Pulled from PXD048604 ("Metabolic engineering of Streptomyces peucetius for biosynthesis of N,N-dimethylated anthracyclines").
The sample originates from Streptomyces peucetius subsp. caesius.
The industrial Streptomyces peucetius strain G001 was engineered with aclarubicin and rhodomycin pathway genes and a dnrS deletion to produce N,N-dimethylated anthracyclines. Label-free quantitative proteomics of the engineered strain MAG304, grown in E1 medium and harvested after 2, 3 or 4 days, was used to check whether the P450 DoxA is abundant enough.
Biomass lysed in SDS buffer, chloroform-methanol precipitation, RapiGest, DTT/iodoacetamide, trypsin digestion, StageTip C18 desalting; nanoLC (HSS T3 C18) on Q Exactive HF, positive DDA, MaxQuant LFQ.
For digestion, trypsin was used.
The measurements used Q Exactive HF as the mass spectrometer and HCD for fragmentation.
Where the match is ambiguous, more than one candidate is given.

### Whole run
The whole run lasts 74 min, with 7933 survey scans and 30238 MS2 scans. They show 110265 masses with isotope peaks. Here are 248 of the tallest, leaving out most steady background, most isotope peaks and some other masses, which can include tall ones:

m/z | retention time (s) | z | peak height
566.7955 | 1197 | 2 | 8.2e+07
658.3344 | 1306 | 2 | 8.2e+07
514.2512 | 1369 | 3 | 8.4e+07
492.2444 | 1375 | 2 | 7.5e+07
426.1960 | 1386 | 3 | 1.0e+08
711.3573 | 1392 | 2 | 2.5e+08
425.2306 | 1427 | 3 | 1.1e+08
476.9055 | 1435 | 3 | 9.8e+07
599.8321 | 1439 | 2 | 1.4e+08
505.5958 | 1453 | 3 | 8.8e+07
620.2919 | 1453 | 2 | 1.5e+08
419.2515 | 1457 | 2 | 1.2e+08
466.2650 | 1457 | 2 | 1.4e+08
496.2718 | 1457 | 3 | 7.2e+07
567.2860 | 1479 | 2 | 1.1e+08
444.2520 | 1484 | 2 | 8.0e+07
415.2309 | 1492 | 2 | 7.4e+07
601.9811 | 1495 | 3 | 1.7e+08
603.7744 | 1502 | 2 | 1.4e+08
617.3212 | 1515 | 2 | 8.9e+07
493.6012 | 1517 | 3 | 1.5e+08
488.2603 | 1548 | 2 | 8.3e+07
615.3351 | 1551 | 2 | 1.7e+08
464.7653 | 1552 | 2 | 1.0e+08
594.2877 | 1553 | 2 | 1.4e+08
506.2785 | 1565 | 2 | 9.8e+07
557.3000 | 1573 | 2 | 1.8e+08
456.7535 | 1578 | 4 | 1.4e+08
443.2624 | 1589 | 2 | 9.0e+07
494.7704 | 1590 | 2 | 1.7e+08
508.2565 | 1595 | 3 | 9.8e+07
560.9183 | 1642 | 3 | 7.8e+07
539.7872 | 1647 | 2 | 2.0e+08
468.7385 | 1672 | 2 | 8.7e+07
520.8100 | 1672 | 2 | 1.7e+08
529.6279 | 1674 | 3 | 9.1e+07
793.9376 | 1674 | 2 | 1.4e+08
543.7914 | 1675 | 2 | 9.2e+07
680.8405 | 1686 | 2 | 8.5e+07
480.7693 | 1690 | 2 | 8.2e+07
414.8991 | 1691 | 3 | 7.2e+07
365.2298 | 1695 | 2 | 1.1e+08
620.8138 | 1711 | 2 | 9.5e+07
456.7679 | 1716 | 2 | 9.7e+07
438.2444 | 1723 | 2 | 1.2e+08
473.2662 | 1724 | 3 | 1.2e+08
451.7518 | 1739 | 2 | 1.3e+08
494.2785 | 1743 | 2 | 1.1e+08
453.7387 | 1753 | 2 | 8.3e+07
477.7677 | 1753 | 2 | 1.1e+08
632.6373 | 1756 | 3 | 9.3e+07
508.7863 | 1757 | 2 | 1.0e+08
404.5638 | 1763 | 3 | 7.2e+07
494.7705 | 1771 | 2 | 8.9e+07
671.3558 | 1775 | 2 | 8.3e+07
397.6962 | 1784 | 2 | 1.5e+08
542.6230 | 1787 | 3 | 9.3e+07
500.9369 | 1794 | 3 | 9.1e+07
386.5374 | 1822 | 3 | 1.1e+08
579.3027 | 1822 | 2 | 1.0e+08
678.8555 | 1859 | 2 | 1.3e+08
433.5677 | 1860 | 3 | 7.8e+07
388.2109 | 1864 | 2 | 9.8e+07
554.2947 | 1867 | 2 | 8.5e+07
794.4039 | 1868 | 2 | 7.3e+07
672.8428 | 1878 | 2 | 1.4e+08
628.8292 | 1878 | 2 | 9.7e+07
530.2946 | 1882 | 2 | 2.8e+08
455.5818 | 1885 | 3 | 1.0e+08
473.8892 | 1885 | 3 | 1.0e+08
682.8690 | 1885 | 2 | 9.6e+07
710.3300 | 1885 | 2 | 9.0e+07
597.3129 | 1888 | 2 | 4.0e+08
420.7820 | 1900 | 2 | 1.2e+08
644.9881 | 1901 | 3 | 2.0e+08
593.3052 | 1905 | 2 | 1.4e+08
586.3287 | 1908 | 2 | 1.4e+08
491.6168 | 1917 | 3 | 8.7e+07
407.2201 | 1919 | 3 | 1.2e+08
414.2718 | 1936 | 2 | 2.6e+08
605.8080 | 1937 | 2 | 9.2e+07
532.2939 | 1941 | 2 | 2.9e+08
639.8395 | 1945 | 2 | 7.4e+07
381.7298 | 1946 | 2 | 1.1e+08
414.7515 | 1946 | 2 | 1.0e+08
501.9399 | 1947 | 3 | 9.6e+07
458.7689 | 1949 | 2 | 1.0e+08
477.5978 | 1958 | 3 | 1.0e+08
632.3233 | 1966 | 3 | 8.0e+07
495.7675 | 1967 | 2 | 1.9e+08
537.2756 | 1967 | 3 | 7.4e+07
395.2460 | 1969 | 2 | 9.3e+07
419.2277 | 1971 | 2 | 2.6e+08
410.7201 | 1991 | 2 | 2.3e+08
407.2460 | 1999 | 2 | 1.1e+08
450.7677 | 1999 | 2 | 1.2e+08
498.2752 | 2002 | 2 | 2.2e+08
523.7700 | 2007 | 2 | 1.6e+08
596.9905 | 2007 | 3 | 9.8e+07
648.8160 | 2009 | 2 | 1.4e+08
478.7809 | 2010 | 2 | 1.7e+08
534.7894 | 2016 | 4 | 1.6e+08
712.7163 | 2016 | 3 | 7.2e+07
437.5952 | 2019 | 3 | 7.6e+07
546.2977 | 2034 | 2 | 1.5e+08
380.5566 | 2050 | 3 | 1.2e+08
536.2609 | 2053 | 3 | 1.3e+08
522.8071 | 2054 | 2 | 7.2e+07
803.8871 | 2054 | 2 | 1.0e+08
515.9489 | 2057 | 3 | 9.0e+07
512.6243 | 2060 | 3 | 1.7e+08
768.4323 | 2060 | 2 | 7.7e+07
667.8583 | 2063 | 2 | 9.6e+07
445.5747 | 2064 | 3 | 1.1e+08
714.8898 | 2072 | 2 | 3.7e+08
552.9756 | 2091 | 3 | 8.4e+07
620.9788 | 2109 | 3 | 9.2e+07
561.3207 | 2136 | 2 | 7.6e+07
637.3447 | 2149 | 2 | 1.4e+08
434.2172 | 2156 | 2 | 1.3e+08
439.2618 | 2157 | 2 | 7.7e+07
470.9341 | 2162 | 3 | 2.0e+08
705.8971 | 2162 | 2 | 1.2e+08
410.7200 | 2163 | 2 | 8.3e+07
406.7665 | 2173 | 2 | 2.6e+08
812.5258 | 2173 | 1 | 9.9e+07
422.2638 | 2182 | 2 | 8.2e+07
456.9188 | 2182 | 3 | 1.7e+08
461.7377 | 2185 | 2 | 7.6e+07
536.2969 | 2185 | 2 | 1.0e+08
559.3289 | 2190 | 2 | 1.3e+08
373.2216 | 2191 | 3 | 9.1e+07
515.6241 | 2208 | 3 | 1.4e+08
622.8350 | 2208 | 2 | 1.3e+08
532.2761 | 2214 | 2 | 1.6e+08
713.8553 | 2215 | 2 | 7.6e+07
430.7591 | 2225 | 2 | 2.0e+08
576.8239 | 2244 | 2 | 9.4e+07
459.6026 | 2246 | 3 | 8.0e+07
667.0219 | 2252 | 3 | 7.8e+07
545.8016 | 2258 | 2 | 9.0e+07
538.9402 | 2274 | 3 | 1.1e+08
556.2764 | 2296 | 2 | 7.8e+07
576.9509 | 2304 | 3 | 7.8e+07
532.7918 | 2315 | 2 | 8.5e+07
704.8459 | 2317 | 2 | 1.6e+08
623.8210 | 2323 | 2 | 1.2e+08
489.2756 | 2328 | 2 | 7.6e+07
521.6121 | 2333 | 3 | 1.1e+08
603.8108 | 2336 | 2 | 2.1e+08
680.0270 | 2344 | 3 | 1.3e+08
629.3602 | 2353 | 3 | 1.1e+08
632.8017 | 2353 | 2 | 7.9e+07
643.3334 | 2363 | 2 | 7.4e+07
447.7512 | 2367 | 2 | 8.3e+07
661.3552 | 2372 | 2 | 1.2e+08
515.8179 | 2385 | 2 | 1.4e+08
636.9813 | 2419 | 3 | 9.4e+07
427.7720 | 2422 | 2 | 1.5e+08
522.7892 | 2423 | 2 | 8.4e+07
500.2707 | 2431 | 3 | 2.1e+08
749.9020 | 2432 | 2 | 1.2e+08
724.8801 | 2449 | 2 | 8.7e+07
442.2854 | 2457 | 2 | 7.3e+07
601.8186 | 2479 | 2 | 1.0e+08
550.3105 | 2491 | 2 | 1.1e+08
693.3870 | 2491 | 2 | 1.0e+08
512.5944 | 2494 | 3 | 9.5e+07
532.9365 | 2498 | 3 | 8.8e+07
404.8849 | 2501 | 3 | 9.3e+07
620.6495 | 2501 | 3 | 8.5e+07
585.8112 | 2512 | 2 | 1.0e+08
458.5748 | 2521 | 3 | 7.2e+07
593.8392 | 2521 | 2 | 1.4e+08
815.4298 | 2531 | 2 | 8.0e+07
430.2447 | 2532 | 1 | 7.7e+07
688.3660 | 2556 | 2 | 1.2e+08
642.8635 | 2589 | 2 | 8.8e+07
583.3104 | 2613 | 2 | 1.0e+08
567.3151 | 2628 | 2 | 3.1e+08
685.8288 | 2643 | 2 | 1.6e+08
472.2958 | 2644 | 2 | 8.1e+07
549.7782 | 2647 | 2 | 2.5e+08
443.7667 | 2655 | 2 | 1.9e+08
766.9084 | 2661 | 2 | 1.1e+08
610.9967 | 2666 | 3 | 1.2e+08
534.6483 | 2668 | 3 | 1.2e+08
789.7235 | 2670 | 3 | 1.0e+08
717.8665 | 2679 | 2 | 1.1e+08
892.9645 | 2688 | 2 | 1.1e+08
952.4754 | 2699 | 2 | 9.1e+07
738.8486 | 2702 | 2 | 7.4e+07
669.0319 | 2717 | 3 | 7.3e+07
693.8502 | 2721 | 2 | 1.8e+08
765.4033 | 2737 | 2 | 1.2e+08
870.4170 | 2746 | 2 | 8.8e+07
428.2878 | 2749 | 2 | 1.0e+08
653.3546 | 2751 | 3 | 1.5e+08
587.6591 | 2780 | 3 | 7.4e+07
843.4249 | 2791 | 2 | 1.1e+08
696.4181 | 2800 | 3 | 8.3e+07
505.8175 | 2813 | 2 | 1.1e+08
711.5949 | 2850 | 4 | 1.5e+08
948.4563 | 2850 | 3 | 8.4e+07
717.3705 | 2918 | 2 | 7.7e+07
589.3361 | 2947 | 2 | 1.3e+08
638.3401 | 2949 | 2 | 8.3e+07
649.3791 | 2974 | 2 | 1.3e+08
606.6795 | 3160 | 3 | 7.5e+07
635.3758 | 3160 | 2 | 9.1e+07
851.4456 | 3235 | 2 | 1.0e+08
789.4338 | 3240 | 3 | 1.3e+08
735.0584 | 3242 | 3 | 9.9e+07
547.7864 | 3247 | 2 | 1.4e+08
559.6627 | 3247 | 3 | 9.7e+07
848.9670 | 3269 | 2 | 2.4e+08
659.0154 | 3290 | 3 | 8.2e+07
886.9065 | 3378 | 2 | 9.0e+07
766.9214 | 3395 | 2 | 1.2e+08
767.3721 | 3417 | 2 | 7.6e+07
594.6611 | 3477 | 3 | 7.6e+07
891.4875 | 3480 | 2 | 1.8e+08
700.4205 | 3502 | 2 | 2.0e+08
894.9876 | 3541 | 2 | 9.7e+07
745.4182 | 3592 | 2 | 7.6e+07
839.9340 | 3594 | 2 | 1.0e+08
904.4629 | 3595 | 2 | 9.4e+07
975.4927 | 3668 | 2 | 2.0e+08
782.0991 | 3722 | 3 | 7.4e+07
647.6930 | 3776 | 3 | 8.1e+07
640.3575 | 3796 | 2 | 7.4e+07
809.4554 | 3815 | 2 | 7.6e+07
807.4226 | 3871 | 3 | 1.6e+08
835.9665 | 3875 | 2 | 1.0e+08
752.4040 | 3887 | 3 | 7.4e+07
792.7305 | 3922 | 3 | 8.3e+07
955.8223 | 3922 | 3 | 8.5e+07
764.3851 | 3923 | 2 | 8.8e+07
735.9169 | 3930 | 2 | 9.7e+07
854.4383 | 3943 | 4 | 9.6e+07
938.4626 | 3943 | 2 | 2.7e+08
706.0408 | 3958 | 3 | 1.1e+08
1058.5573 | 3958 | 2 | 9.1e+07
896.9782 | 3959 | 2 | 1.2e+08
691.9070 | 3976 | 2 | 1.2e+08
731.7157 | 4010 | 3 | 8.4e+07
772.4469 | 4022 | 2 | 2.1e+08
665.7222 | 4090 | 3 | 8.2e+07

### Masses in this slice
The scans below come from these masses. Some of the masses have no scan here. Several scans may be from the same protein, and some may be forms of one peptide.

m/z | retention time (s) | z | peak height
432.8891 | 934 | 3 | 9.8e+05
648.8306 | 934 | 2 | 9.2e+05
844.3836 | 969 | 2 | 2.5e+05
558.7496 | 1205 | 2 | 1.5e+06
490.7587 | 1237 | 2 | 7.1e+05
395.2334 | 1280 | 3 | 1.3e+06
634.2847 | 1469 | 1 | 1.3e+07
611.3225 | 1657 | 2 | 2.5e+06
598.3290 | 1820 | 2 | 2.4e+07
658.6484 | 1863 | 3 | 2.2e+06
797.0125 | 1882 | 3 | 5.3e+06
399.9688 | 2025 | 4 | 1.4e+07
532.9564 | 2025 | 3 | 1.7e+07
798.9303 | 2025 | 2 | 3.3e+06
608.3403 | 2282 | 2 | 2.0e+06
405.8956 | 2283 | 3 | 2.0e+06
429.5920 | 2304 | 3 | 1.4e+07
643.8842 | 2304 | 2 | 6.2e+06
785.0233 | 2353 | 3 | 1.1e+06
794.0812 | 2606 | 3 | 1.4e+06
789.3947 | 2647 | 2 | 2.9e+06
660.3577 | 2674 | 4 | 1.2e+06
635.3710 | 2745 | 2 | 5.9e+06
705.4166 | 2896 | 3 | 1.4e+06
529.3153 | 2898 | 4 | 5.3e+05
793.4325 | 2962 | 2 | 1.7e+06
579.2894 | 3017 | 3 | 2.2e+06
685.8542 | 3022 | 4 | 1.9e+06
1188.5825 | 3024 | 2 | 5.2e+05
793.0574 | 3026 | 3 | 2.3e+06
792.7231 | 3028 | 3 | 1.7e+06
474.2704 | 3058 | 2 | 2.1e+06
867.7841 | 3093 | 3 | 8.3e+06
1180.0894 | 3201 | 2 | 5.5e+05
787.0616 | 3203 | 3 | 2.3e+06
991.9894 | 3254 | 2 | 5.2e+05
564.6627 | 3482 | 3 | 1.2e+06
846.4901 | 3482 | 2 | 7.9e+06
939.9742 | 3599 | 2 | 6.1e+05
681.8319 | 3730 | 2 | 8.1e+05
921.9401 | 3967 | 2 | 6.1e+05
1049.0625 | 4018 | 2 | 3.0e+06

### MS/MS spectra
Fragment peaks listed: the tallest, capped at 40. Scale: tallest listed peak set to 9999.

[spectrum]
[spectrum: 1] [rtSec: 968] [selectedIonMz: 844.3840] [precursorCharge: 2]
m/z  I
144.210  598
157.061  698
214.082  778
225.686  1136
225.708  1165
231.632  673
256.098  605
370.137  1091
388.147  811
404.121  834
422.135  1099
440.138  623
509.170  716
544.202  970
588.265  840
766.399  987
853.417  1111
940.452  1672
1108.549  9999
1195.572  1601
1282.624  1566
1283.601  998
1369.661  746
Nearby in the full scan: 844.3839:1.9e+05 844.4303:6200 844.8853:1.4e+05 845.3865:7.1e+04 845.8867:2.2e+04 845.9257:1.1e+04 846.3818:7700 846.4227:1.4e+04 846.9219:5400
Call: GSSSSSSPASSASSTTATK
Conf.: fairly high
Assigned peaks: b3-H2O 214.082, b5-H2O 388.147, y8 766.399, y9 853.417, y10 940.452, y12 1108.549, y13 1195.572, y14 1282.624, y15 1369.661

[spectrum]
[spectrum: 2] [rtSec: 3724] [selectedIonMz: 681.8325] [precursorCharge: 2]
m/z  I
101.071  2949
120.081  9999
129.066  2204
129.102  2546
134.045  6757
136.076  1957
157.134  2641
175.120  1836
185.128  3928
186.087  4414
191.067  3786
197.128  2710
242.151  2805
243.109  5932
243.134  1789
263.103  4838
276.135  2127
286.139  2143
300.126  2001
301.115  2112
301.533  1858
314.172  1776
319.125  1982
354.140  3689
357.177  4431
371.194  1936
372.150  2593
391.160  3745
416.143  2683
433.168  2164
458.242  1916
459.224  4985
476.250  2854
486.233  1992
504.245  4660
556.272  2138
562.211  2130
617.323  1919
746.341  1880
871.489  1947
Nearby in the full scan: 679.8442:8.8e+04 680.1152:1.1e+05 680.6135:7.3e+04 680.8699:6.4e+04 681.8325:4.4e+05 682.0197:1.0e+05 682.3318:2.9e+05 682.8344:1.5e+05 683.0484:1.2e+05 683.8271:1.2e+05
Call: GAFDLIALEGGQGD
Conf.: high
Assigned peaks: a2 101.071, imm(F) 120.081, b2 129.066, y1 134.045, internal IA-CO 157.134, internal IA 185.128, internal GQ 186.087, y2 191.067, internal GGQ 243.109, internal LE 243.134, internal FD 263.103, b3 276.135, y3-H2O 301.115, internal ALE 314.172, y3 319.125, internal LEGG 357.177, internal ALEG 371.194, internal EGGQ 372.150, b4 391.160, y5-NH3 416.143, y5 433.168, a5 476.250, b5-H2O 486.233, b5 504.245, y6 562.211, b6 617.323, y8 746.341

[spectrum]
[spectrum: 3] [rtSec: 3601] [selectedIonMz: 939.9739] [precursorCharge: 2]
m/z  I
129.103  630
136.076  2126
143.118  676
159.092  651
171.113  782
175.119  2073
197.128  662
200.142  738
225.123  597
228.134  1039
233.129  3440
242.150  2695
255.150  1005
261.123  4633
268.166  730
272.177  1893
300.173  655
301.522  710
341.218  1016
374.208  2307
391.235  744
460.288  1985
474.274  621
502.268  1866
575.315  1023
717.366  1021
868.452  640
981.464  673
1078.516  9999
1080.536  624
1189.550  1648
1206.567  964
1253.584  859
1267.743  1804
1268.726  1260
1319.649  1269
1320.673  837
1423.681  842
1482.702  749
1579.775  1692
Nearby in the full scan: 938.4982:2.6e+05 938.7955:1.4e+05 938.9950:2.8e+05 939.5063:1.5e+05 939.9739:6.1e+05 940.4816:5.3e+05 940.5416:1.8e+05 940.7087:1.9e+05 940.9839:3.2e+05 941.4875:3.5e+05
Call: WLPYLQPYGADDAITR
Conf.: high
Assigned peaks: imm(Y) 136.076, imm(W) 159.092, y1 175.119, internal PY-CO 233.129, internal LQ 242.150, internal PY 261.123, a2 272.177, b2 300.173, internal LPY 374.208, y4 460.288, internal PYLQ 502.268, y5 575.315, y9 981.464, y10 1078.516, y11-NH3 1189.550, y11 1206.567, y12 1319.649, y14 1579.775

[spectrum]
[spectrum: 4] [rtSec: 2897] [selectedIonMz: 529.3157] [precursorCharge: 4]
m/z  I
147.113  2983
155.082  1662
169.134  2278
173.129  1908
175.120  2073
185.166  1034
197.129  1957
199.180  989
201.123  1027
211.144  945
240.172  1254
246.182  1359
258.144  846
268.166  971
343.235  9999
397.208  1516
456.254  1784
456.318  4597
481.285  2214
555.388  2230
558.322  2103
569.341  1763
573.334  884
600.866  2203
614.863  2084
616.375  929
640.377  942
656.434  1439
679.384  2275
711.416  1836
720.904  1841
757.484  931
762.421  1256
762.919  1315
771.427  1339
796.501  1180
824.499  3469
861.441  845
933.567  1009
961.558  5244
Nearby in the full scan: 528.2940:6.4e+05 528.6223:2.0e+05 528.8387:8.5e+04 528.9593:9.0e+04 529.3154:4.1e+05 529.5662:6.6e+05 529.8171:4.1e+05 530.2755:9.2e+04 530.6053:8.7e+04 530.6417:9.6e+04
Call: VRAELAALHPGIETTVLPVK
Conf.: high
Assigned peaks: y1 147.113, internal PG 155.082, internal PV-CO 169.134, internal TV-CO 173.129, internal PV 197.129, internal TV 201.123, internal LP 211.144, y2 246.182, internal PGI 268.166, y3 343.235, internal PGIE 397.208, b4 456.254, y4 456.318, b9(2+) 481.285, y5 555.388, b11(2+) 558.322, b5 569.341, b12(2+) 614.863, b6 640.377, y6 656.434, b13(2+) 679.384, b7 711.416, b14-H2O(2+) 720.904, y7 757.484, b15-H2O(2+) 771.427, a8 796.501, b8 824.499, a9 933.567, b9 961.558

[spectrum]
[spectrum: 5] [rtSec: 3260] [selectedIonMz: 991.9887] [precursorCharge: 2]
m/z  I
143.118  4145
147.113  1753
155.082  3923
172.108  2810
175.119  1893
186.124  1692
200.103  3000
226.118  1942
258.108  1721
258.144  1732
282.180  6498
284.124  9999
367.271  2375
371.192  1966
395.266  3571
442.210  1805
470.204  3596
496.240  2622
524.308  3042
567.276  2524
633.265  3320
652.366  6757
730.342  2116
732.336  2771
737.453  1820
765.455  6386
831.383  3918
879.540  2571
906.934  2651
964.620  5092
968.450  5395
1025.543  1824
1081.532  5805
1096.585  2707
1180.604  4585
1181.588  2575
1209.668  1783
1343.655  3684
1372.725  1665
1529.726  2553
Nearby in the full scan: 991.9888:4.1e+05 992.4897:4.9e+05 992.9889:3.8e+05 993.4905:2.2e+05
Call: GLPGEWYVIHTYAGYEK
Conf.: high
Assigned peaks: a2 143.118, y1 147.113, y2-H2O 258.144, internal PGE 284.124, internal PGEW 470.204, y4 496.240, y5 567.276, internal PGEWY 633.265, y6 730.342, internal PGEWYV 732.336, y7 831.383, y15(2+) 906.934, y8 968.450, y9 1081.532, y10 1180.604, y11 1343.655, y12 1529.726
Apparently also in the isolation window: SVSPQLYIASGISGAIQHR, 2+, precursor 992.54. Ions: y1 175.119, b4 371.192, y10 1025.543, y11 1096.585, y12 1209.668, y13 1372.725

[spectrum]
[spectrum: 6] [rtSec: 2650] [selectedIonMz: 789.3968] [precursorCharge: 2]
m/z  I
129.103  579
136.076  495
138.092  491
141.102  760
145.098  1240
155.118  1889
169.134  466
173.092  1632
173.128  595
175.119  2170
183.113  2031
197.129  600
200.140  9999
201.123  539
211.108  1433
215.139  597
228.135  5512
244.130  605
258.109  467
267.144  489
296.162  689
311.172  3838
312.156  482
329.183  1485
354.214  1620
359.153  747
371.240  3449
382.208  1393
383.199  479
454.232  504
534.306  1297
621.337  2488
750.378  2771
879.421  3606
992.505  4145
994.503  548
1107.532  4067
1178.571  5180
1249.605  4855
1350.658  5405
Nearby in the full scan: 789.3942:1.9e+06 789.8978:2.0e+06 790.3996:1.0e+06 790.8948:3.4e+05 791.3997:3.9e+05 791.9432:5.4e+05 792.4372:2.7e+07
Call: NLTAADLEESYPVR
Conf.: high
Assigned peaks: imm(Y) 136.076, internal TA-CO 145.098, internal PV-CO 169.134, internal TA 173.092, y1 175.119, internal PV 197.129, a2 200.140, b2-NH3 211.108, internal LT 215.139, b2 228.135, internal TAA 244.130, internal AAD 258.109, b3-H2O 311.172, b3-NH3 312.156, b3 329.183, y3-NH3 354.214, y3 371.240, b4-H2O 382.208, b5-NH3 454.232, y4 534.306, y5 621.337, y6 750.378, y7 879.421, y8 992.505, y9 1107.532, y10 1178.571, y11 1249.605, y12 1350.658

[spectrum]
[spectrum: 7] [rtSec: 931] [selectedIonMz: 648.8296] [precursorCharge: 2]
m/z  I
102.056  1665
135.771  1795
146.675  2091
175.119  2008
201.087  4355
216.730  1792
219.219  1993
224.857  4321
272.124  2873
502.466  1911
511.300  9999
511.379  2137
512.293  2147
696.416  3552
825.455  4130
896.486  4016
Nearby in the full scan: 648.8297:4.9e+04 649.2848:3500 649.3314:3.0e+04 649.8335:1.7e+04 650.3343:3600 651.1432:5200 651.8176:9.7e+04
Call: EAAEAEGKPAPAR
Conf.: high
Assigned peaks: a1 102.056, y1 175.119, b2 201.087, b3 272.124, y5 511.300, y7 696.416, y8 825.455, y9 896.486

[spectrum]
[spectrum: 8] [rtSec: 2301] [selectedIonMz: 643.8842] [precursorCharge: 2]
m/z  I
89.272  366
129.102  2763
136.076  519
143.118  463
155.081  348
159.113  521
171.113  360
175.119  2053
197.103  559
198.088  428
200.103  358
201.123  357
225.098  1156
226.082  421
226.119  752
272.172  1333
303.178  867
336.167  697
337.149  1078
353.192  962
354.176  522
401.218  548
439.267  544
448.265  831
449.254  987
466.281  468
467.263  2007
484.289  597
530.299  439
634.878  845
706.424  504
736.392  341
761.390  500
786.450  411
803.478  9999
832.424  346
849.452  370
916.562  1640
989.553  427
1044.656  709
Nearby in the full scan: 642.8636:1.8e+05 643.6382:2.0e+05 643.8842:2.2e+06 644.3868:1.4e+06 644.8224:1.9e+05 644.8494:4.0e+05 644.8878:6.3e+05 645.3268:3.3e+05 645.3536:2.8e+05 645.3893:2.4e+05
Call: QNKLPGYVLVR
Conf.: high
Assigned peaks: imm(Y) 136.076, internal PG 155.081, y1 175.119, b2-H2O 225.098, b2-NH3 226.082, b3-H2O 353.192, b3-NH3 354.176, b7(2+) 401.218, b4-H2O 466.281, b4-NH3 467.263, b4 484.289, internal PGYVL 530.299, p-H2O(2+) 634.878, y6 706.424, y7-NH3 786.450, y7 803.478, y8 916.562, y9 1044.656

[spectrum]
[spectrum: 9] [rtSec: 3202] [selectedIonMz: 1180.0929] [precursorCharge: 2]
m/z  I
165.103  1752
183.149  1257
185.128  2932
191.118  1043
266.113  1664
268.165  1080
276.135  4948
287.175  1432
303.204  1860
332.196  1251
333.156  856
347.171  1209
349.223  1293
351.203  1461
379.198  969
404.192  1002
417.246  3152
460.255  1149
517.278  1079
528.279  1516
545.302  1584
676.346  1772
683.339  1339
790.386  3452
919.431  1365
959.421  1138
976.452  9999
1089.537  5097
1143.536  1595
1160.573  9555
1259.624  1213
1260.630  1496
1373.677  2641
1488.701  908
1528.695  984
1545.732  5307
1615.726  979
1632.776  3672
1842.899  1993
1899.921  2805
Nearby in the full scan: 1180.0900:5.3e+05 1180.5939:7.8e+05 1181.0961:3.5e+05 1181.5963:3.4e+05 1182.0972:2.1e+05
Call: IAFQGPLSGDNVALGENMQNGVK
Conf.: high
Assigned peaks: b2 185.128, internal GPL 268.165, internal FQ 276.135, y3 303.204, b3 332.196, internal FQG 333.156, internal AFQ 347.171, internal AFQG 404.192, y4 417.246, b4 460.255, b5 517.278, y5-NH3 528.279, y5 545.302, y6 676.346, y7 790.386, y8 919.431, y9-NH3 959.421, y9 976.452, y10 1089.537, y11-NH3 1143.536, y11 1160.573, y13 1373.677, y14 1488.701, y15-NH3 1528.695, y15 1545.732, y16-NH3 1615.726, y16 1632.776, y18 1842.899, y19 1899.921

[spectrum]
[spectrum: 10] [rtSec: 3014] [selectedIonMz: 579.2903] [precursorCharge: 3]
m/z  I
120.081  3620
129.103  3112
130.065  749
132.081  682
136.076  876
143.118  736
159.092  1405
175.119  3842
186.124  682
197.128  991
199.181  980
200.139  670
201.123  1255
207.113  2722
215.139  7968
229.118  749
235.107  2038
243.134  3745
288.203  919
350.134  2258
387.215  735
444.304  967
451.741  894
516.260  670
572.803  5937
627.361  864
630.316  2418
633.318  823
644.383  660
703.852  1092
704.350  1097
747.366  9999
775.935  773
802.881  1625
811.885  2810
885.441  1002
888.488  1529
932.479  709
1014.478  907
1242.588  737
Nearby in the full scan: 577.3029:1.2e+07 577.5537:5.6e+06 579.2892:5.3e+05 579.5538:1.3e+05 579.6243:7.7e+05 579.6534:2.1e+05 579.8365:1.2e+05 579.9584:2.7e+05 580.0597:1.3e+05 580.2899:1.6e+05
Call: LESFDLEEEAERLR
Conf.: high
Assigned peaks: imm(F) 120.081, y1 175.119, internal DL-CO 201.123, internal SF-CO 207.113, a2 215.139, internal DL 229.118, internal SF 235.107, b2 243.134, y2 288.203, internal SFD 350.134, y6(2+) 387.215, y3 444.304, y7(2+) 451.741, y8(2+) 516.260, y9(2+) 572.803, y5-NH3 627.361, y10(2+) 630.316, y5 644.383, y11(2+) 703.852, y11(2+)+i 704.350, y12(2+) 747.366, y13-H2O(2+) 802.881, y13(2+) 811.885, y7-NH3 885.441, y8-NH3 1014.478, y10-NH3 1242.588

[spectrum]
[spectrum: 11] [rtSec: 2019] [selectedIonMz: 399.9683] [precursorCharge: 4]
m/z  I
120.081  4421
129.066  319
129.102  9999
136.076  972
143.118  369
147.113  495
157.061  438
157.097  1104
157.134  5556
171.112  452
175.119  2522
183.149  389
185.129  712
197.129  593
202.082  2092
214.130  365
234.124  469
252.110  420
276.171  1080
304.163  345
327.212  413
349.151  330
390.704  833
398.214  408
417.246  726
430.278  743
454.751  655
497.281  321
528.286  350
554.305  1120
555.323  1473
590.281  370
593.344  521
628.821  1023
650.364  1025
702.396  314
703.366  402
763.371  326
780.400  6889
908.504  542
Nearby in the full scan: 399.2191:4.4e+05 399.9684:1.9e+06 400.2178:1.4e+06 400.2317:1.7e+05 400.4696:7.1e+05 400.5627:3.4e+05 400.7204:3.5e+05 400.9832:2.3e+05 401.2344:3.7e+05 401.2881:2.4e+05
Call: AIGVSNFKPEHLER
Conf.: high
Assigned peaks: imm(F) 120.081, internal GV-CO 129.102, internal IG-CO 143.118, internal GV 157.097, a2 157.134, internal IG 171.112, y1 175.119, b2 185.129, internal SN 202.082, internal FK 276.171, y2 304.163, internal SNF 349.151, y6(2+) 390.704, y3 417.246, y7(2+) 454.751, y8(2+) 528.286, y4 554.305, y10(2+) 628.821, b13-NH3(2+) 703.366, y6-NH3 763.371, y6 780.400, y7 908.504

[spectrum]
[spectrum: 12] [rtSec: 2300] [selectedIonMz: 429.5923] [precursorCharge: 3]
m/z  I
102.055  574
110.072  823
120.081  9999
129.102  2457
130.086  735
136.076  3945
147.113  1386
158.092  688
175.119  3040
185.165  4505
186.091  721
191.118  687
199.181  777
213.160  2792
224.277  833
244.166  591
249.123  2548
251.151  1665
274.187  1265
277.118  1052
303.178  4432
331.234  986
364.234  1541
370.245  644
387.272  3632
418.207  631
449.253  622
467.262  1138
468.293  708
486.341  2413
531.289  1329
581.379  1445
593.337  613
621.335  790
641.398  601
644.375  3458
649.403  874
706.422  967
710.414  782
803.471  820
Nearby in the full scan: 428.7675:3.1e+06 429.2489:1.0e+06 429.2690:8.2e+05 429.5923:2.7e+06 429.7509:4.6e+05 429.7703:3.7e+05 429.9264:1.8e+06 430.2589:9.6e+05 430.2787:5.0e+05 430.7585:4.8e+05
Same neutral mass as scan 8, at another charge and at about the same time. Shared peaks include that scan's y1, y6 and y7.
Call: QNKLPGYVLVR
Conf.: high
Assigned peaks: imm(Y) 136.076, y1-NH3 158.092, y1 175.119, y2 274.187, y3-NH3 370.245, y3 387.272, b4-NH3 467.262, y4 486.341, b6-NH3 621.335, y5 649.403, y6 706.422, y7 803.471

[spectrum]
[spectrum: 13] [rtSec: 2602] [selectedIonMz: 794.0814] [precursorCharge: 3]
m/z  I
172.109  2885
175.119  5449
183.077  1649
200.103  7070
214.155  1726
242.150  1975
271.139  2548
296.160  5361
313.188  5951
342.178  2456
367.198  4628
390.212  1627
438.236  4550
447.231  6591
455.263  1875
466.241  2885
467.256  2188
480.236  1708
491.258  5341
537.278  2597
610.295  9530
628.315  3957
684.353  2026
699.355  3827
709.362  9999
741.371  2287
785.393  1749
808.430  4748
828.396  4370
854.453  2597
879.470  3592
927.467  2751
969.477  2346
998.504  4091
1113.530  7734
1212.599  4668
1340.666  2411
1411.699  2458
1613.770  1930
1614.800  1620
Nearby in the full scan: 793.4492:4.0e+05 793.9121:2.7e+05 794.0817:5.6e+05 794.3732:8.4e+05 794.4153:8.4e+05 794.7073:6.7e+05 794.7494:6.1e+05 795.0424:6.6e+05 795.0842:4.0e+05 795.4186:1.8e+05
Call: QALAAAQLTTAQVDAVEAHGTGTR
Conf.: high
Assigned peaks: a2 172.109, y1 175.119, b2-NH3 183.077, b2 200.103, internal QL-CO 214.155, internal QL 242.150, internal AAQ 271.139, b3-NH3 296.160, b3 313.188, internal AAAQ 342.178, b4-NH3 367.198, b5-NH3 438.236, b5 455.263, y5 491.258, y6 628.315, y7 699.355, y8 828.396, y9 927.467, y10 998.504, y11 1113.530, y12 1212.599, y13 1340.666, y14 1411.699

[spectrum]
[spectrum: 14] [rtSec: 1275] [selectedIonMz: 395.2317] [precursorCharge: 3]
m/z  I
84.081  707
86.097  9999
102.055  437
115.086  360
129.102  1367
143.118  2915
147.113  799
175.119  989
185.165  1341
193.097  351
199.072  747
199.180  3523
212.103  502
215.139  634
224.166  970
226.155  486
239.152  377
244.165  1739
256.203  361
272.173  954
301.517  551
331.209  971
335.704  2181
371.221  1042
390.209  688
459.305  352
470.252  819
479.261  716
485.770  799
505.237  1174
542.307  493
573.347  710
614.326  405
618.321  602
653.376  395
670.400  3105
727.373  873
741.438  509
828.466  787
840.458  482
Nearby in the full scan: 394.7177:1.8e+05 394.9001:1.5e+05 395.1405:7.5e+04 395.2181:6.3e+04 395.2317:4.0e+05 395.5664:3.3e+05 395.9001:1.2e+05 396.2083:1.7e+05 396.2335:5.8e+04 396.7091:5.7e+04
Call: LIESAPNKGVR
Conf.: high
Assigned peaks: imm(K-NH3) 84.081, imm(L/I) 86.097, imm(E) 102.055, y1 175.119, a2 199.180, internal PN 212.103, y3 331.209, y6(2+) 335.704, y7(2+) 371.221, y4 459.305, y9-H2O(2+) 470.252, y9(2+) 479.261, y5 573.347, y6-NH3 653.376, y6 670.400, y7 741.438, y8 828.466

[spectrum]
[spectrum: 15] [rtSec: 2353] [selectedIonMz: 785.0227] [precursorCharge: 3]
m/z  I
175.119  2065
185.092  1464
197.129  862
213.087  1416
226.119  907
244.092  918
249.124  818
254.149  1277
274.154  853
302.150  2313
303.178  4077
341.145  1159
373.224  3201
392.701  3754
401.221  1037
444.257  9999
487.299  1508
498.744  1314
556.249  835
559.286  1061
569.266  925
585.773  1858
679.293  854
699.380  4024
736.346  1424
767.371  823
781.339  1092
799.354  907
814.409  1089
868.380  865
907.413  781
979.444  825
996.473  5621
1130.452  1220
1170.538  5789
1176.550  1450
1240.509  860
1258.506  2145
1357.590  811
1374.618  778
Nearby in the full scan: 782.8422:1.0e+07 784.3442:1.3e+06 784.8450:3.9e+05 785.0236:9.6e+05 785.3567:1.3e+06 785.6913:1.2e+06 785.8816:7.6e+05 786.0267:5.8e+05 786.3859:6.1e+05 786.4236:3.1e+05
Call: EFAAHGWSEDQVPDPQDPATR
Conf.: fairly high
Assigned peaks: y1 175.119, internal PD-CO 185.092, internal VP 197.129, internal PD 213.087, internal PQ 226.119, internal DQ 244.092, a2 249.124, internal DPQ 341.145, y7(2+) 392.701, y4 444.257, y9(2+) 498.744, b5 556.249, y5 559.286, b12(2+) 679.293, y7-NH3 767.371, b7-H2O 781.339, b7 799.354, b8-H2O 868.380, y9-NH3 979.444, y9 996.473, b10 1130.452, b11-H2O 1240.509, b11 1258.506, b12 1357.590

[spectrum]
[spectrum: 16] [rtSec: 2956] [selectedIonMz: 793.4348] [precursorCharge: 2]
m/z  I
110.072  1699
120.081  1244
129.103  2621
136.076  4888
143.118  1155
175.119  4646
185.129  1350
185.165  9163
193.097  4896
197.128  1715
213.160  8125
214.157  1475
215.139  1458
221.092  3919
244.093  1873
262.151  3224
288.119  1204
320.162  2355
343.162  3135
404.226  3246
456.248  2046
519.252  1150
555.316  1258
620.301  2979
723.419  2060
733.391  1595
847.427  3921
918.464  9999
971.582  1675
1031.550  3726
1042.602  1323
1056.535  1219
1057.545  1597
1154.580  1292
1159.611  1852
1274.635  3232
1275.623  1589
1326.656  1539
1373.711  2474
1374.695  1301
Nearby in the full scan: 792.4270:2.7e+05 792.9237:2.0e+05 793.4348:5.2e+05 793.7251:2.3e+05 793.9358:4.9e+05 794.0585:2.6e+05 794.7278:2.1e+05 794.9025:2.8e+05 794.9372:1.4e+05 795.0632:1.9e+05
Call: VIVDQIANLTDASAR
Conf.: high
Assigned peaks: y1 175.119, internal IA 185.129, a2 185.165, internal LT-H2O 197.128, b2 213.160, internal LT 215.139, internal DQ 244.093, internal TDA 288.119, internal VDQ 343.162, y4 404.226, internal IVDQ 456.248, y5 519.252, b5 555.316, y6 620.301, y7 733.391, y8 847.427, y9 918.464, y10 1031.550, y11 1159.611, y12 1274.635, y13 1373.711

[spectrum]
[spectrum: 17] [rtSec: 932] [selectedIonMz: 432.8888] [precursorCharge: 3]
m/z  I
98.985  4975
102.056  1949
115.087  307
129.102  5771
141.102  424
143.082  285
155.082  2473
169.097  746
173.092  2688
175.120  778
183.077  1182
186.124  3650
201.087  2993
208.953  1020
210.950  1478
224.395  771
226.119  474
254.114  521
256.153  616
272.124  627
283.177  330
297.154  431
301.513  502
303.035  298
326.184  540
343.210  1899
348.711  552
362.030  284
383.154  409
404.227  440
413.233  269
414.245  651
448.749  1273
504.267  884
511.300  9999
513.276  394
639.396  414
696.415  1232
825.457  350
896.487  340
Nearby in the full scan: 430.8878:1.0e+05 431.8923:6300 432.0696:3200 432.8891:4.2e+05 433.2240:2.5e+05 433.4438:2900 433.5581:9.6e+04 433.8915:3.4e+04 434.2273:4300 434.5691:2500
The same neutral mass as scan 7, at another charge and at about the same time. The peaks in common include scan 7's b2, b3, y1, y5, y7, y8 and y9.
Call: EAAEAEGKPAPAR
Conf.: high
Assigned peaks: a1 102.056, internal AA-CO 115.087, internal PA-CO 141.102, internal AA 143.082, internal PA 169.097, a2 173.092, y1 175.120, b2-H2O 183.077, internal GK 186.124, b2 201.087, b3-H2O 254.114, y5(2+) 256.153, b3 272.124, internal GKP 283.177, y3-NH3 326.184, y3 343.210, y7(2+) 348.711, b4-H2O 383.154, y8-H2O(2+) 404.227, y8(2+) 413.233, y4 414.245, y9(2+) 448.749, y10-H2O(2+) 504.267, y5 511.300, y10(2+) 513.276, y6 639.396, y7 696.415, y8 825.457, y9 896.487

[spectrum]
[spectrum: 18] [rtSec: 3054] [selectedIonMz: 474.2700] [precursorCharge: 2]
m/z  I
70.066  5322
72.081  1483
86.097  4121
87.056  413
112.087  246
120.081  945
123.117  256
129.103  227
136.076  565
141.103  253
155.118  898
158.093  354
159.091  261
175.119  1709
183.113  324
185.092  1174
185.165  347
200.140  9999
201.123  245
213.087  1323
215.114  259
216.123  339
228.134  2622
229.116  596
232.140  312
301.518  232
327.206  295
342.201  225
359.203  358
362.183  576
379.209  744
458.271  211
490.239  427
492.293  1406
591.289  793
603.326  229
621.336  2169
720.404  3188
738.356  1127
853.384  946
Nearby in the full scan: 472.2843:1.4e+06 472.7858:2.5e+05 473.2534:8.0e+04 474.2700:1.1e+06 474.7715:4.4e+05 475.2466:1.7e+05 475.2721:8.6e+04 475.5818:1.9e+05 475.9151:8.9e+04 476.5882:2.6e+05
Call: (+57.02)-GLVEIFGR
Conf.: medium
Assigned peaks: imm(V) 72.081, imm(L/I) 86.097, a1 87.056, imm(R-NH3) 112.087, imm(F) 120.081, y1-NH3 158.093, y1 175.119, a2 200.140, internal VE-CO 201.123, y2-NH3 215.114, b2 228.134, internal VE 229.116, y2 232.140, b3 327.206, internal LVE 342.201, y3-NH3 362.183, y3 379.209, y4 492.293, y5-H2O 603.326, y5 621.336, y6 720.404

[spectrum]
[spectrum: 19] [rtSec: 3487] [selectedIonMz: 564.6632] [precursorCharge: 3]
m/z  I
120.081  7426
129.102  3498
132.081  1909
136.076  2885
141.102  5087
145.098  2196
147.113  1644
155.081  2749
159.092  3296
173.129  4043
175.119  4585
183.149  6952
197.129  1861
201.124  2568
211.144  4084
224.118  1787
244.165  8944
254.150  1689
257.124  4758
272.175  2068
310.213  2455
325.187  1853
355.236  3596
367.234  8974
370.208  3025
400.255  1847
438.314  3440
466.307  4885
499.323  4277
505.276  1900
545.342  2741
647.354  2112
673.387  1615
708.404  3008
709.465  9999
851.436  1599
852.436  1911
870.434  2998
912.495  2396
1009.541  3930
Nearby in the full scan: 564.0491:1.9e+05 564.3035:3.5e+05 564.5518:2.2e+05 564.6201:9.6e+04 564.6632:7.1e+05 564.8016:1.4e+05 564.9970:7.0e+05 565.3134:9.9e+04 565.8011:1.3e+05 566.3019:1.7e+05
Call: AANLLSENGLPIVGVPK
Conf.: high
Assigned peaks: y1-H2O 129.102, y1 147.113, y2 244.165, internal GVP 254.150, b3 257.124, internal PIV 310.213, y7(2+) 355.236, internal PIVG 367.234, b4 370.208, y4 400.255, y5 499.323, y7 709.465, b9 870.434

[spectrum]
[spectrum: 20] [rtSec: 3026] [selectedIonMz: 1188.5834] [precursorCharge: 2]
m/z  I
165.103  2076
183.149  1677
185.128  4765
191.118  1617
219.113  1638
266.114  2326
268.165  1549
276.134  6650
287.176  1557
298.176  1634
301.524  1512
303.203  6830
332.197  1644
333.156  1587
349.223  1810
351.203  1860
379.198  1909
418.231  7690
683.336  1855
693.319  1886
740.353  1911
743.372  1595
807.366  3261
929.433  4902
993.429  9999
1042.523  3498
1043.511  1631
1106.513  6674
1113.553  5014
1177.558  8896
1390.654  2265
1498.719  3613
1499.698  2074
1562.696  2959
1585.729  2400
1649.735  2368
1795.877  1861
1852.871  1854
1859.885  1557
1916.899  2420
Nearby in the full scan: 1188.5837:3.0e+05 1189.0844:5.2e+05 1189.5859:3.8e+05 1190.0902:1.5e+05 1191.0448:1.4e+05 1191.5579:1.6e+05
Against scan 9, the neutral mass is about 16.98 Da heavier. Shared peaks include that scan's b2, b3 and y3. Moved by the same mass: that scan's y6 to 693.319, y7 to 807.366, y9 to 993.429, y10 to 1106.513, y11 to 1177.558.
Call: IAFQGPLSGDNVALGENM(+15.99)QN(+0.98)GVK
Conf.: high
Assigned peaks: b2 185.128, internal AF-CO 191.118, internal AF 219.113, internal GPL 268.165, internal FQ 276.134, internal PLS 298.176, y3 303.203, b3 332.197, internal FQG 333.156, y4 418.231, y6 693.319, y7-CH4SO 743.372, y7 807.366, y9-CH4SO 929.433, y9 993.429, y10 1106.513, y11-CH4SO 1113.553, y11 1177.558, y13 1390.654, y15-CH4SO 1498.719, y15 1562.696, y16 1649.735, y18-CH4SO 1795.877, y18 1859.885, y19 1916.899

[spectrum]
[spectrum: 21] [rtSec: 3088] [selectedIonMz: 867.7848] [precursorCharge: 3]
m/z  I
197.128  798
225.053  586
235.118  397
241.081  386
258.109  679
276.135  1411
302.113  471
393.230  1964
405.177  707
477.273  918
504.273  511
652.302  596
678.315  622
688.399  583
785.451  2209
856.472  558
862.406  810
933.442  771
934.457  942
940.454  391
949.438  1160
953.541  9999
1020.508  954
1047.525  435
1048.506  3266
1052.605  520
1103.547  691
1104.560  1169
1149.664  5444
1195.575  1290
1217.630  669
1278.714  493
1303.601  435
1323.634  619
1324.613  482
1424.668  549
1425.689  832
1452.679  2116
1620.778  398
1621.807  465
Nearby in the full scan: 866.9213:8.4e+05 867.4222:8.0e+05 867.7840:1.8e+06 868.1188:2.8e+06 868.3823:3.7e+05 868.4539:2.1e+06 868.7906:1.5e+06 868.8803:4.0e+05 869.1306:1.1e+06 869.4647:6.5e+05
Call: TAFTERDGAVFQEPVPAPALTVER
Conf.: fairly high
Assigned peaks: internal PV 197.128, internal QE 258.109, internal FQ 276.135, y7(2+) 393.230, internal FQE 405.177, y9(2+) 477.273, y4 504.273, y6 688.399, y7 785.451, b9 949.438, y9 953.541, a10 1020.508, b10 1048.506, y10 1052.605, y11 1149.664, b11 1195.575, y12 1278.714, b12 1323.634, b13 1452.679

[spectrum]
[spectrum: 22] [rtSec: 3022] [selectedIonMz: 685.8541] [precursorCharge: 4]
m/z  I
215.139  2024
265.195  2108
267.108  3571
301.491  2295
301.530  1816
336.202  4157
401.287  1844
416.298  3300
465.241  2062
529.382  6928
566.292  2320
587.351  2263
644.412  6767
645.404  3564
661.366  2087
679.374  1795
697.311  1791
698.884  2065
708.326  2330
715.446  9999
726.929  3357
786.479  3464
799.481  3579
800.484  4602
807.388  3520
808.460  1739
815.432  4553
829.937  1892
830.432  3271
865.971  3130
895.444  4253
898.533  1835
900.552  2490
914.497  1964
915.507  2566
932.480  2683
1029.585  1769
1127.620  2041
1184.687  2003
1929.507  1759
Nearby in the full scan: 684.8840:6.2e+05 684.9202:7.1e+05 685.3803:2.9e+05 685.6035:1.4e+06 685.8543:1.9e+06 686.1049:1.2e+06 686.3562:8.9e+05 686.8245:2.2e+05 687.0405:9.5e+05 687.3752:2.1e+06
Call: unassigned

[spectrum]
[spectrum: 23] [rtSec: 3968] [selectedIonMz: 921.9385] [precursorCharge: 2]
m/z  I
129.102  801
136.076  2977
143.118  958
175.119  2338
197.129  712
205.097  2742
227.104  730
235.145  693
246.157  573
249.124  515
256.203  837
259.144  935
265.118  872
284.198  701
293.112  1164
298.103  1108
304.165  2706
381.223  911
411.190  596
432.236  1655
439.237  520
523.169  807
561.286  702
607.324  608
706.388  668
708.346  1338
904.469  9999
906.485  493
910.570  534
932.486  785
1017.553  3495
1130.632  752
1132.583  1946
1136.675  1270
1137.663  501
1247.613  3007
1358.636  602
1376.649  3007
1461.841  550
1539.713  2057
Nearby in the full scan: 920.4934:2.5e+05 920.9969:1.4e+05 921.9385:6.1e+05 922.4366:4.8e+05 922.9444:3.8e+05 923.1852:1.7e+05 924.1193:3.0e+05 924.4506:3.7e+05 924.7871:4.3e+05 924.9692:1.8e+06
Call: FGVYEDDLPVFEWAR
Conf.: high
Assigned peaks: imm(Y) 136.076, y1 175.119, internal PV 197.129, b2 205.097, y2 246.157, internal YE-CO 265.118, internal YE 293.112, b3 304.165, y3 432.236, internal YEDD 523.169, y5 708.346, y7 904.469, y8 1017.553, y9 1132.583, y10 1247.613, y11-H2O 1358.636, y11 1376.649, y12 1539.713

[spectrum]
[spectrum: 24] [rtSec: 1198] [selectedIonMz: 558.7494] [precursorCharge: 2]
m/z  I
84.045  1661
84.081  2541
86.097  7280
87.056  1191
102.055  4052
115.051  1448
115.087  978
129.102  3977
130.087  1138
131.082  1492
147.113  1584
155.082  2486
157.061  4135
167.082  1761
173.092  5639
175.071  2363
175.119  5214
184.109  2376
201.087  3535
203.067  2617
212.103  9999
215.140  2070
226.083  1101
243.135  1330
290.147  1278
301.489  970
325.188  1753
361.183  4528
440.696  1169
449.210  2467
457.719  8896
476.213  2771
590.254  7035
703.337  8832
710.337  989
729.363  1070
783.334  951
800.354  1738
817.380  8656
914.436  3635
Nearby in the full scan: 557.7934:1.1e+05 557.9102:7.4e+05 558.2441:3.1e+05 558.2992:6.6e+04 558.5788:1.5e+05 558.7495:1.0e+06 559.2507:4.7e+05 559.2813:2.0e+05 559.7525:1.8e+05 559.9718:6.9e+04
Call: SDPNLNDADR
Conf.: high
Assigned peaks: imm(L/I) 86.097, imm(N) 87.056, a2 175.071, y1 175.119, internal PN-CO 184.109, b2 203.067, internal PN 212.103, y2 290.147, internal PNL 325.188, y3 361.183, y8-NH3(2+) 449.210, y8(2+) 457.719, y4 476.213, y5 590.254, y6 703.337, y7-NH3 800.354, y7 817.380, y8 914.436

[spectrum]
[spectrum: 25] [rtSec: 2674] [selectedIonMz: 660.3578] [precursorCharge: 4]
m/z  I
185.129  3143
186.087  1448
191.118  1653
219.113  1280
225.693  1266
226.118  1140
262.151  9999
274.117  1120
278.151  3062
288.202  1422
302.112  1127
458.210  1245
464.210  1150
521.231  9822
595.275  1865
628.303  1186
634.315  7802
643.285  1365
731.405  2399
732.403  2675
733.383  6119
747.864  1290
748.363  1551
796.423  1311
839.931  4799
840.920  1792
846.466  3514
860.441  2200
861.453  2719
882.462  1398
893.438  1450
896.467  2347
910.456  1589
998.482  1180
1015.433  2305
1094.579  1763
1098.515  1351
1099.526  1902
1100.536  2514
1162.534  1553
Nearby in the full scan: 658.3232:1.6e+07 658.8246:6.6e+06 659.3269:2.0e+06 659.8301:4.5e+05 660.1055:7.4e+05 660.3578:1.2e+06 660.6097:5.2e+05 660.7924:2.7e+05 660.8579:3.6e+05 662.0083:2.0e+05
Call: AIGDDRPQKLPTSGQNLLVLGSDSR as its M+1 isotope
Conf.: fairly high
Assigned peaks: b2 185.129, internal GQ 186.087, internal PQ 226.118, y2 262.151, y4 464.210, y5 521.231, b6 628.303, y6 634.315, y7 733.383, b16(2+) 839.931, y8 846.466, b17(2+) 896.467

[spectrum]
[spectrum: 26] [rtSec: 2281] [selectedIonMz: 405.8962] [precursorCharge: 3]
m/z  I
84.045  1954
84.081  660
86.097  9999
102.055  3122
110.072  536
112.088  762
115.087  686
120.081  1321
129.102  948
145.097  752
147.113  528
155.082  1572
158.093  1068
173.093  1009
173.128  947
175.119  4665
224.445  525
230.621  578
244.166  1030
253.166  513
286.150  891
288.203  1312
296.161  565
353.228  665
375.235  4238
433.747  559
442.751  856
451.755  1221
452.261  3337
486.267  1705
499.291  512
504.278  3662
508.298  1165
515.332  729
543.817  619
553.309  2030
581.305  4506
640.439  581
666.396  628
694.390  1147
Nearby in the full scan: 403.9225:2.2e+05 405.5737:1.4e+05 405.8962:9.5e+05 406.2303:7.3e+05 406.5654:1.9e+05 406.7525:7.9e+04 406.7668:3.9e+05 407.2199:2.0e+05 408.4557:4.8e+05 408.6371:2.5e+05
Call: EALRELESLR
Conf.: high
Assigned peaks: imm(E-H2O) 84.045, imm(L/I) 86.097, a1 102.055, imm(R-NH3) 112.088, y1-NH3 158.093, a2 173.093, y1 175.119, internal RE 286.150, y2 288.203, b3-H2O 296.161, y3 375.235, y7-H2O(2+) 442.751, y7(2+) 451.755, b4-H2O 452.261, y4-H2O 486.267, y8-H2O(2+) 499.291, y4 504.278, y8(2+) 508.298, y9(2+) 543.817, b5-H2O 581.305, b6-H2O 694.390

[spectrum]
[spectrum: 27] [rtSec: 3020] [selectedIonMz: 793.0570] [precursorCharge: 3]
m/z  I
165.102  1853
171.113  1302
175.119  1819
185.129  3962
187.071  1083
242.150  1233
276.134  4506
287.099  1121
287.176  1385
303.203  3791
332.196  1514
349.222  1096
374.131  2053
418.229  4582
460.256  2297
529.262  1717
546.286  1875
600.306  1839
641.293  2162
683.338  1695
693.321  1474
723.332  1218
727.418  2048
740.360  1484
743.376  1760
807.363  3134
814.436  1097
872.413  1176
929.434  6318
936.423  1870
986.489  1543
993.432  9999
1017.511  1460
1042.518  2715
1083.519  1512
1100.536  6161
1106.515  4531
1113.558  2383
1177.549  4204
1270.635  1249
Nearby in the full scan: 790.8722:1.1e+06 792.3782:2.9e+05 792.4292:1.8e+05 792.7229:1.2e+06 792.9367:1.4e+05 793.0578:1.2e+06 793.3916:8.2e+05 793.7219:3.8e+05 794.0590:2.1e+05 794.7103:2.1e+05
Call: IAFQGPLSGDNVALGENM(+15.99)QN(+0.98)GVK as its M+1 isotope
Conf.: medium
Assigned peaks: internal VA 171.113, b2 185.129, internal GE 187.071, internal ALG 242.150, internal FQ 276.134, internal GDN 287.099, y3 303.203, b3 332.196, internal SGDN 374.131, y4 418.229, b4 460.256, y5-NH3 529.262, y5 546.286, y6 693.321, b7 727.418, y7 807.363, b8 814.436, y8-CH4SO 872.413, y9-CH4SO 929.434, y8 936.423, b10 986.489, y9 993.432, y10-CH4SO 1042.518, b11-NH3 1083.519, b11 1100.536, y10 1106.515, y11-CH4SO 1113.558, y11 1177.549, b13 1270.635

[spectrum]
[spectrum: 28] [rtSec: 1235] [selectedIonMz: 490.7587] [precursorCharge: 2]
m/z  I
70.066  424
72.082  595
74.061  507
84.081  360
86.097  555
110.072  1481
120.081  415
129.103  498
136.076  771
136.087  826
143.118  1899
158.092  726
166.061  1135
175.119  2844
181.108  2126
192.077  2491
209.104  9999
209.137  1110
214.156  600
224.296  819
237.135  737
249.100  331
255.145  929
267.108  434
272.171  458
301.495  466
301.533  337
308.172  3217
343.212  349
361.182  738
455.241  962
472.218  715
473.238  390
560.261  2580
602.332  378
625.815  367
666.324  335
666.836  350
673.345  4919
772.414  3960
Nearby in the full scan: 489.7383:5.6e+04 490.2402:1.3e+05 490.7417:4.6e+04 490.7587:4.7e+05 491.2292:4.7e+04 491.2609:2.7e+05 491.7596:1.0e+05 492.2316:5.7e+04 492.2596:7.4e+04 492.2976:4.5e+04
Call: AHVLGC(+57.02)APR
Conf.: high
Assigned peaks: imm(P) 70.066, imm(V) 72.082, imm(L/I) 86.097, imm(H) 110.072, y1-NH3 158.092, y1 175.119, a2 181.108, b2 209.104, internal HV 237.135, y2-NH3 255.145, y2 272.171, b3 308.172, y3 343.212, y8(2+) 455.241, y5 560.261, y6 673.345, y7 772.414

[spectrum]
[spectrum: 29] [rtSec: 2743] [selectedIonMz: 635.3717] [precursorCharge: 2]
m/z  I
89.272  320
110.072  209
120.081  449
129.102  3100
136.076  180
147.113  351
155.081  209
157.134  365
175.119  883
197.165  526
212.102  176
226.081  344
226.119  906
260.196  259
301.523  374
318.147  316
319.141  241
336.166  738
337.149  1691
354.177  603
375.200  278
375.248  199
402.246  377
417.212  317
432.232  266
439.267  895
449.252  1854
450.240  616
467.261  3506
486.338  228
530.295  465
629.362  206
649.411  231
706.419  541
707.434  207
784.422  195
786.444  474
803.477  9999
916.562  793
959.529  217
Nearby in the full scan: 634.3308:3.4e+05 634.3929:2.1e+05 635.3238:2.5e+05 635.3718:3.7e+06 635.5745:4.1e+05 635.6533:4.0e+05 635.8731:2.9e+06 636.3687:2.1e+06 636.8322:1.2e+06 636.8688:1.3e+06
Compared with scan 8, the neutral mass is about 17.02 Da lighter. The peaks in common include scan 8's y1, y6, y7 and y8. Moved by the same mass: scan 8's b4 to 467.261.
Call: (-17.03)-QNKLPGYVLVR
Conf.: high
Assigned peaks: imm(Y) 136.076, internal PG 155.081, y1 175.119, b2 226.081, internal PGY 318.147, b3-H2O 336.166, b3-NH3 337.149, b3 354.177, y7(2+) 402.246, internal PGYV 417.212, a4 439.267, b4-H2O 449.252, b4-NH3 450.240, b4 467.261, y4 486.338, internal PGYVL 530.295, internal PGYVLV 629.362, y5 649.411, y6 706.419, y7-NH3 786.444, y7 803.477, y8 916.562

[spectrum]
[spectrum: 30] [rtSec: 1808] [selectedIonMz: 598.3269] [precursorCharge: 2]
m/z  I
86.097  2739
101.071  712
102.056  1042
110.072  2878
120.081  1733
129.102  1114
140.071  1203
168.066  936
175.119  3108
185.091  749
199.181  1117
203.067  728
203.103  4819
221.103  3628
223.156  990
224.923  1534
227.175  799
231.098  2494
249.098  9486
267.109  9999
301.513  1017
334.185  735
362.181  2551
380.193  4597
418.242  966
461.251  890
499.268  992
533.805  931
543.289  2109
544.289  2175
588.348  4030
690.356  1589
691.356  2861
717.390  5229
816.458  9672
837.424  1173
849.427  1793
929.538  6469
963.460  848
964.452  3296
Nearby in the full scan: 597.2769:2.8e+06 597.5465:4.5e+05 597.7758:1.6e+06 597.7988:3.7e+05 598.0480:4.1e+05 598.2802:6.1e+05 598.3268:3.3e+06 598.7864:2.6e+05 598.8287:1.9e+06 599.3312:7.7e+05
Call: EHIVEGIVSGR
Conf.: high
Assigned peaks: imm(L/I) 86.097, a1 102.056, imm(H) 110.072, y1 175.119, b2-H2O 249.098, b2 267.109, b3-H2O 362.181, b3 380.193, y4 418.242, b4-H2O 461.251, y10(2+) 533.805, y6 588.348, y7 717.390, y8 816.458, y9 929.538

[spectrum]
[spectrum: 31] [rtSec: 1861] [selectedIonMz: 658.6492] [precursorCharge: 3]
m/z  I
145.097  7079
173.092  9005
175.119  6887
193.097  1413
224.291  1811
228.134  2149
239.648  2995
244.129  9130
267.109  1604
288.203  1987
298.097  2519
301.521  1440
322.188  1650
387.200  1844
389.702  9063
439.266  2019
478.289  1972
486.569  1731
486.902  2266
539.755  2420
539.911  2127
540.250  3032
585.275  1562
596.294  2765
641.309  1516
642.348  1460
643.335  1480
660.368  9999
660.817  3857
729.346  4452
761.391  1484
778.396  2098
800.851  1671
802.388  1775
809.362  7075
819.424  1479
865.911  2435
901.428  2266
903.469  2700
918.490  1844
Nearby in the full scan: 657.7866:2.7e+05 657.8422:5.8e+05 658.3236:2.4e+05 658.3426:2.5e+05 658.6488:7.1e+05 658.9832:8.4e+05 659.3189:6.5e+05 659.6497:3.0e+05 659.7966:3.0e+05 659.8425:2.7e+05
Call: TAALC(+57.02)HELGGADGQDRFR
Conf.: high
Assigned peaks: a2 145.097, b2 173.092, y1 175.119, internal LGG 228.134, y3(2+) 239.648, b3 244.129, internal HE 267.109, internal C(+57.02)H 298.097, y2 322.188, y6(2+) 389.702, y3 478.289, y10(2+) 539.755, y11(2+) 596.294, y12(2+) 660.817, y13(2+) 729.346, y6 778.396, y14-NH3(2+) 800.851, y14(2+) 809.362, y15(2+) 865.911, y16(2+) 901.428

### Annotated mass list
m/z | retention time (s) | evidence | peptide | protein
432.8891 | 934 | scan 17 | EAAEAEGKPAPAR | nusG
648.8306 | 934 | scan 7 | EAAEAEGKPAPAR | nusG
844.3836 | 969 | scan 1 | GSSSSSSPASSASSTTATK | -
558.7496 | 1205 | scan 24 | SDPNLNDADR | nusG
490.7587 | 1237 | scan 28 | AHVLGC(+57.02)APR | GntR family transcriptional regulator (A0ABY6I414)
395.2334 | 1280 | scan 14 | LIESAPNKGVR | GntR family transcriptional regulator (A0ABY6I414)
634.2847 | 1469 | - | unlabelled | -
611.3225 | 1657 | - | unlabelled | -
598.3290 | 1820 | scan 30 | EHIVEGIVSGR | GntR family transcriptional regulator (A0ABY6I414)
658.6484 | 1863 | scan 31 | TAALC(+57.02)HELGGADGQDRFR | -
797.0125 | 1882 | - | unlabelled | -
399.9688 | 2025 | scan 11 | AIGVSNFKPEHLER | -
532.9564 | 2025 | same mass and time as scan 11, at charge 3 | AIGVSNFKPEHLER | -
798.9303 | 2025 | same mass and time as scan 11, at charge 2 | AIGVSNFKPEHLER | -
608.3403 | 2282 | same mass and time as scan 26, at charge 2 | EALRELESLR | GntR family transcriptional regulator (A0ABY6I414)
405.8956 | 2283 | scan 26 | EALRELESLR | GntR family transcriptional regulator (A0ABY6I414)
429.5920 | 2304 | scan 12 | QNKLPGYVLVR | nusG
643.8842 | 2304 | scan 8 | QNKLPGYVLVR | nusG
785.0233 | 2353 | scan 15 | EFAAHGWSEDQVPDPQDPATR | -
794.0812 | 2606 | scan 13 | QALAAAQLTTAQVDAVEAHGTGTR | -
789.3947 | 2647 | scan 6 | NLTAADLEESYPVR | GntR family transcriptional regulator (A0ABY6I414)
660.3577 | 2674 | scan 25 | AIGDDRPQKLPTSGQNLLVLGSDSR as its M+1 isotope | -
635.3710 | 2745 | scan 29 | (-17.03)-QNKLPGYVLVR | nusG
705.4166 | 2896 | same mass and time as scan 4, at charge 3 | VRAELAALHPGIETTVLPVK | -
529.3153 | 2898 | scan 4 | VRAELAALHPGIETTVLPVK | -
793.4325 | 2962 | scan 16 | VIVDQIANLTDASAR | Deoxyguanosinetriphosphate triphosphohydrolase-like protein (A0ABY6I4U7)
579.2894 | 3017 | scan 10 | LESFDLEEEAERLR | -
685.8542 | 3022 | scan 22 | unlabelled | -
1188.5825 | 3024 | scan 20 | IAFQGPLSGDNVALGENM(+15.99)QN(+0.98)GVK | -
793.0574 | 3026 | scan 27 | IAFQGPLSGDNVALGENM(+15.99)QN(+0.98)GVK as its M+1 isotope (uncertain) | -
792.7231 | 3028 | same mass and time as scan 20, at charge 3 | IAFQGPLSGDNVALGENM(+15.99)QN(+0.98)GVK | -
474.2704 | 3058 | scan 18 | (+57.02)-GLVEIFGR (uncertain) | nusG, if the peptide is right
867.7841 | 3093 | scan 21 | TAFTERDGAVFQEPVPAPALTVER | -
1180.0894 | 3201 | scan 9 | IAFQGPLSGDNVALGENMQNGVK | -
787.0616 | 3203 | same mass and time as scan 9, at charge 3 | IAFQGPLSGDNVALGENMQNGVK | -
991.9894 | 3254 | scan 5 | GLPGEWYVIHTYAGYEK | nusG
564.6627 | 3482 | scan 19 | AANLLSENGLPIVGVPK | -
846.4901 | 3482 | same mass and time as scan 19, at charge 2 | AANLLSENGLPIVGVPK | -
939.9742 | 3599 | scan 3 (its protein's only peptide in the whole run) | WLPYLQPYGADDAITR | HNH endonuclease (A0ABY6IL17) (rests on one peptide)
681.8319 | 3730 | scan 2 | GAFDLIALEGGQGD | -
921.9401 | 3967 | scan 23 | FGVYEDDLPVFEWAR | Deoxyguanosinetriphosphate triphosphohydrolase-like protein (A0ABY6I4U7)
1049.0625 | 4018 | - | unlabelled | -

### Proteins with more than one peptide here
- Scans 5, 7, 8, 12, 17, 24 and 29: 4 peptides of Transcription termination/antitermination protein NusG (nusG, A0ABY6IDK1). These scans cover residues 2-11, 99-115, 157-167 and 217-229 of its 291 residues. Scan 18 may belong here too.
- Scans 6, 14, 26, 28 and 30: 5 peptides of GntR family transcriptional regulator (OGH68_09595, A0ABY6I414). These scans cover residues 15-25, 50-70, 73-86 and 198-206 of its 208 residues.
- Scans 16 and 23: 2 peptides of Deoxyguanosinetriphosphate triphosphohydrolase-like protein (OGH68_11215, A0ABY6I4U7). These scans cover residues 201-215 and 419-433 of its 443 residues.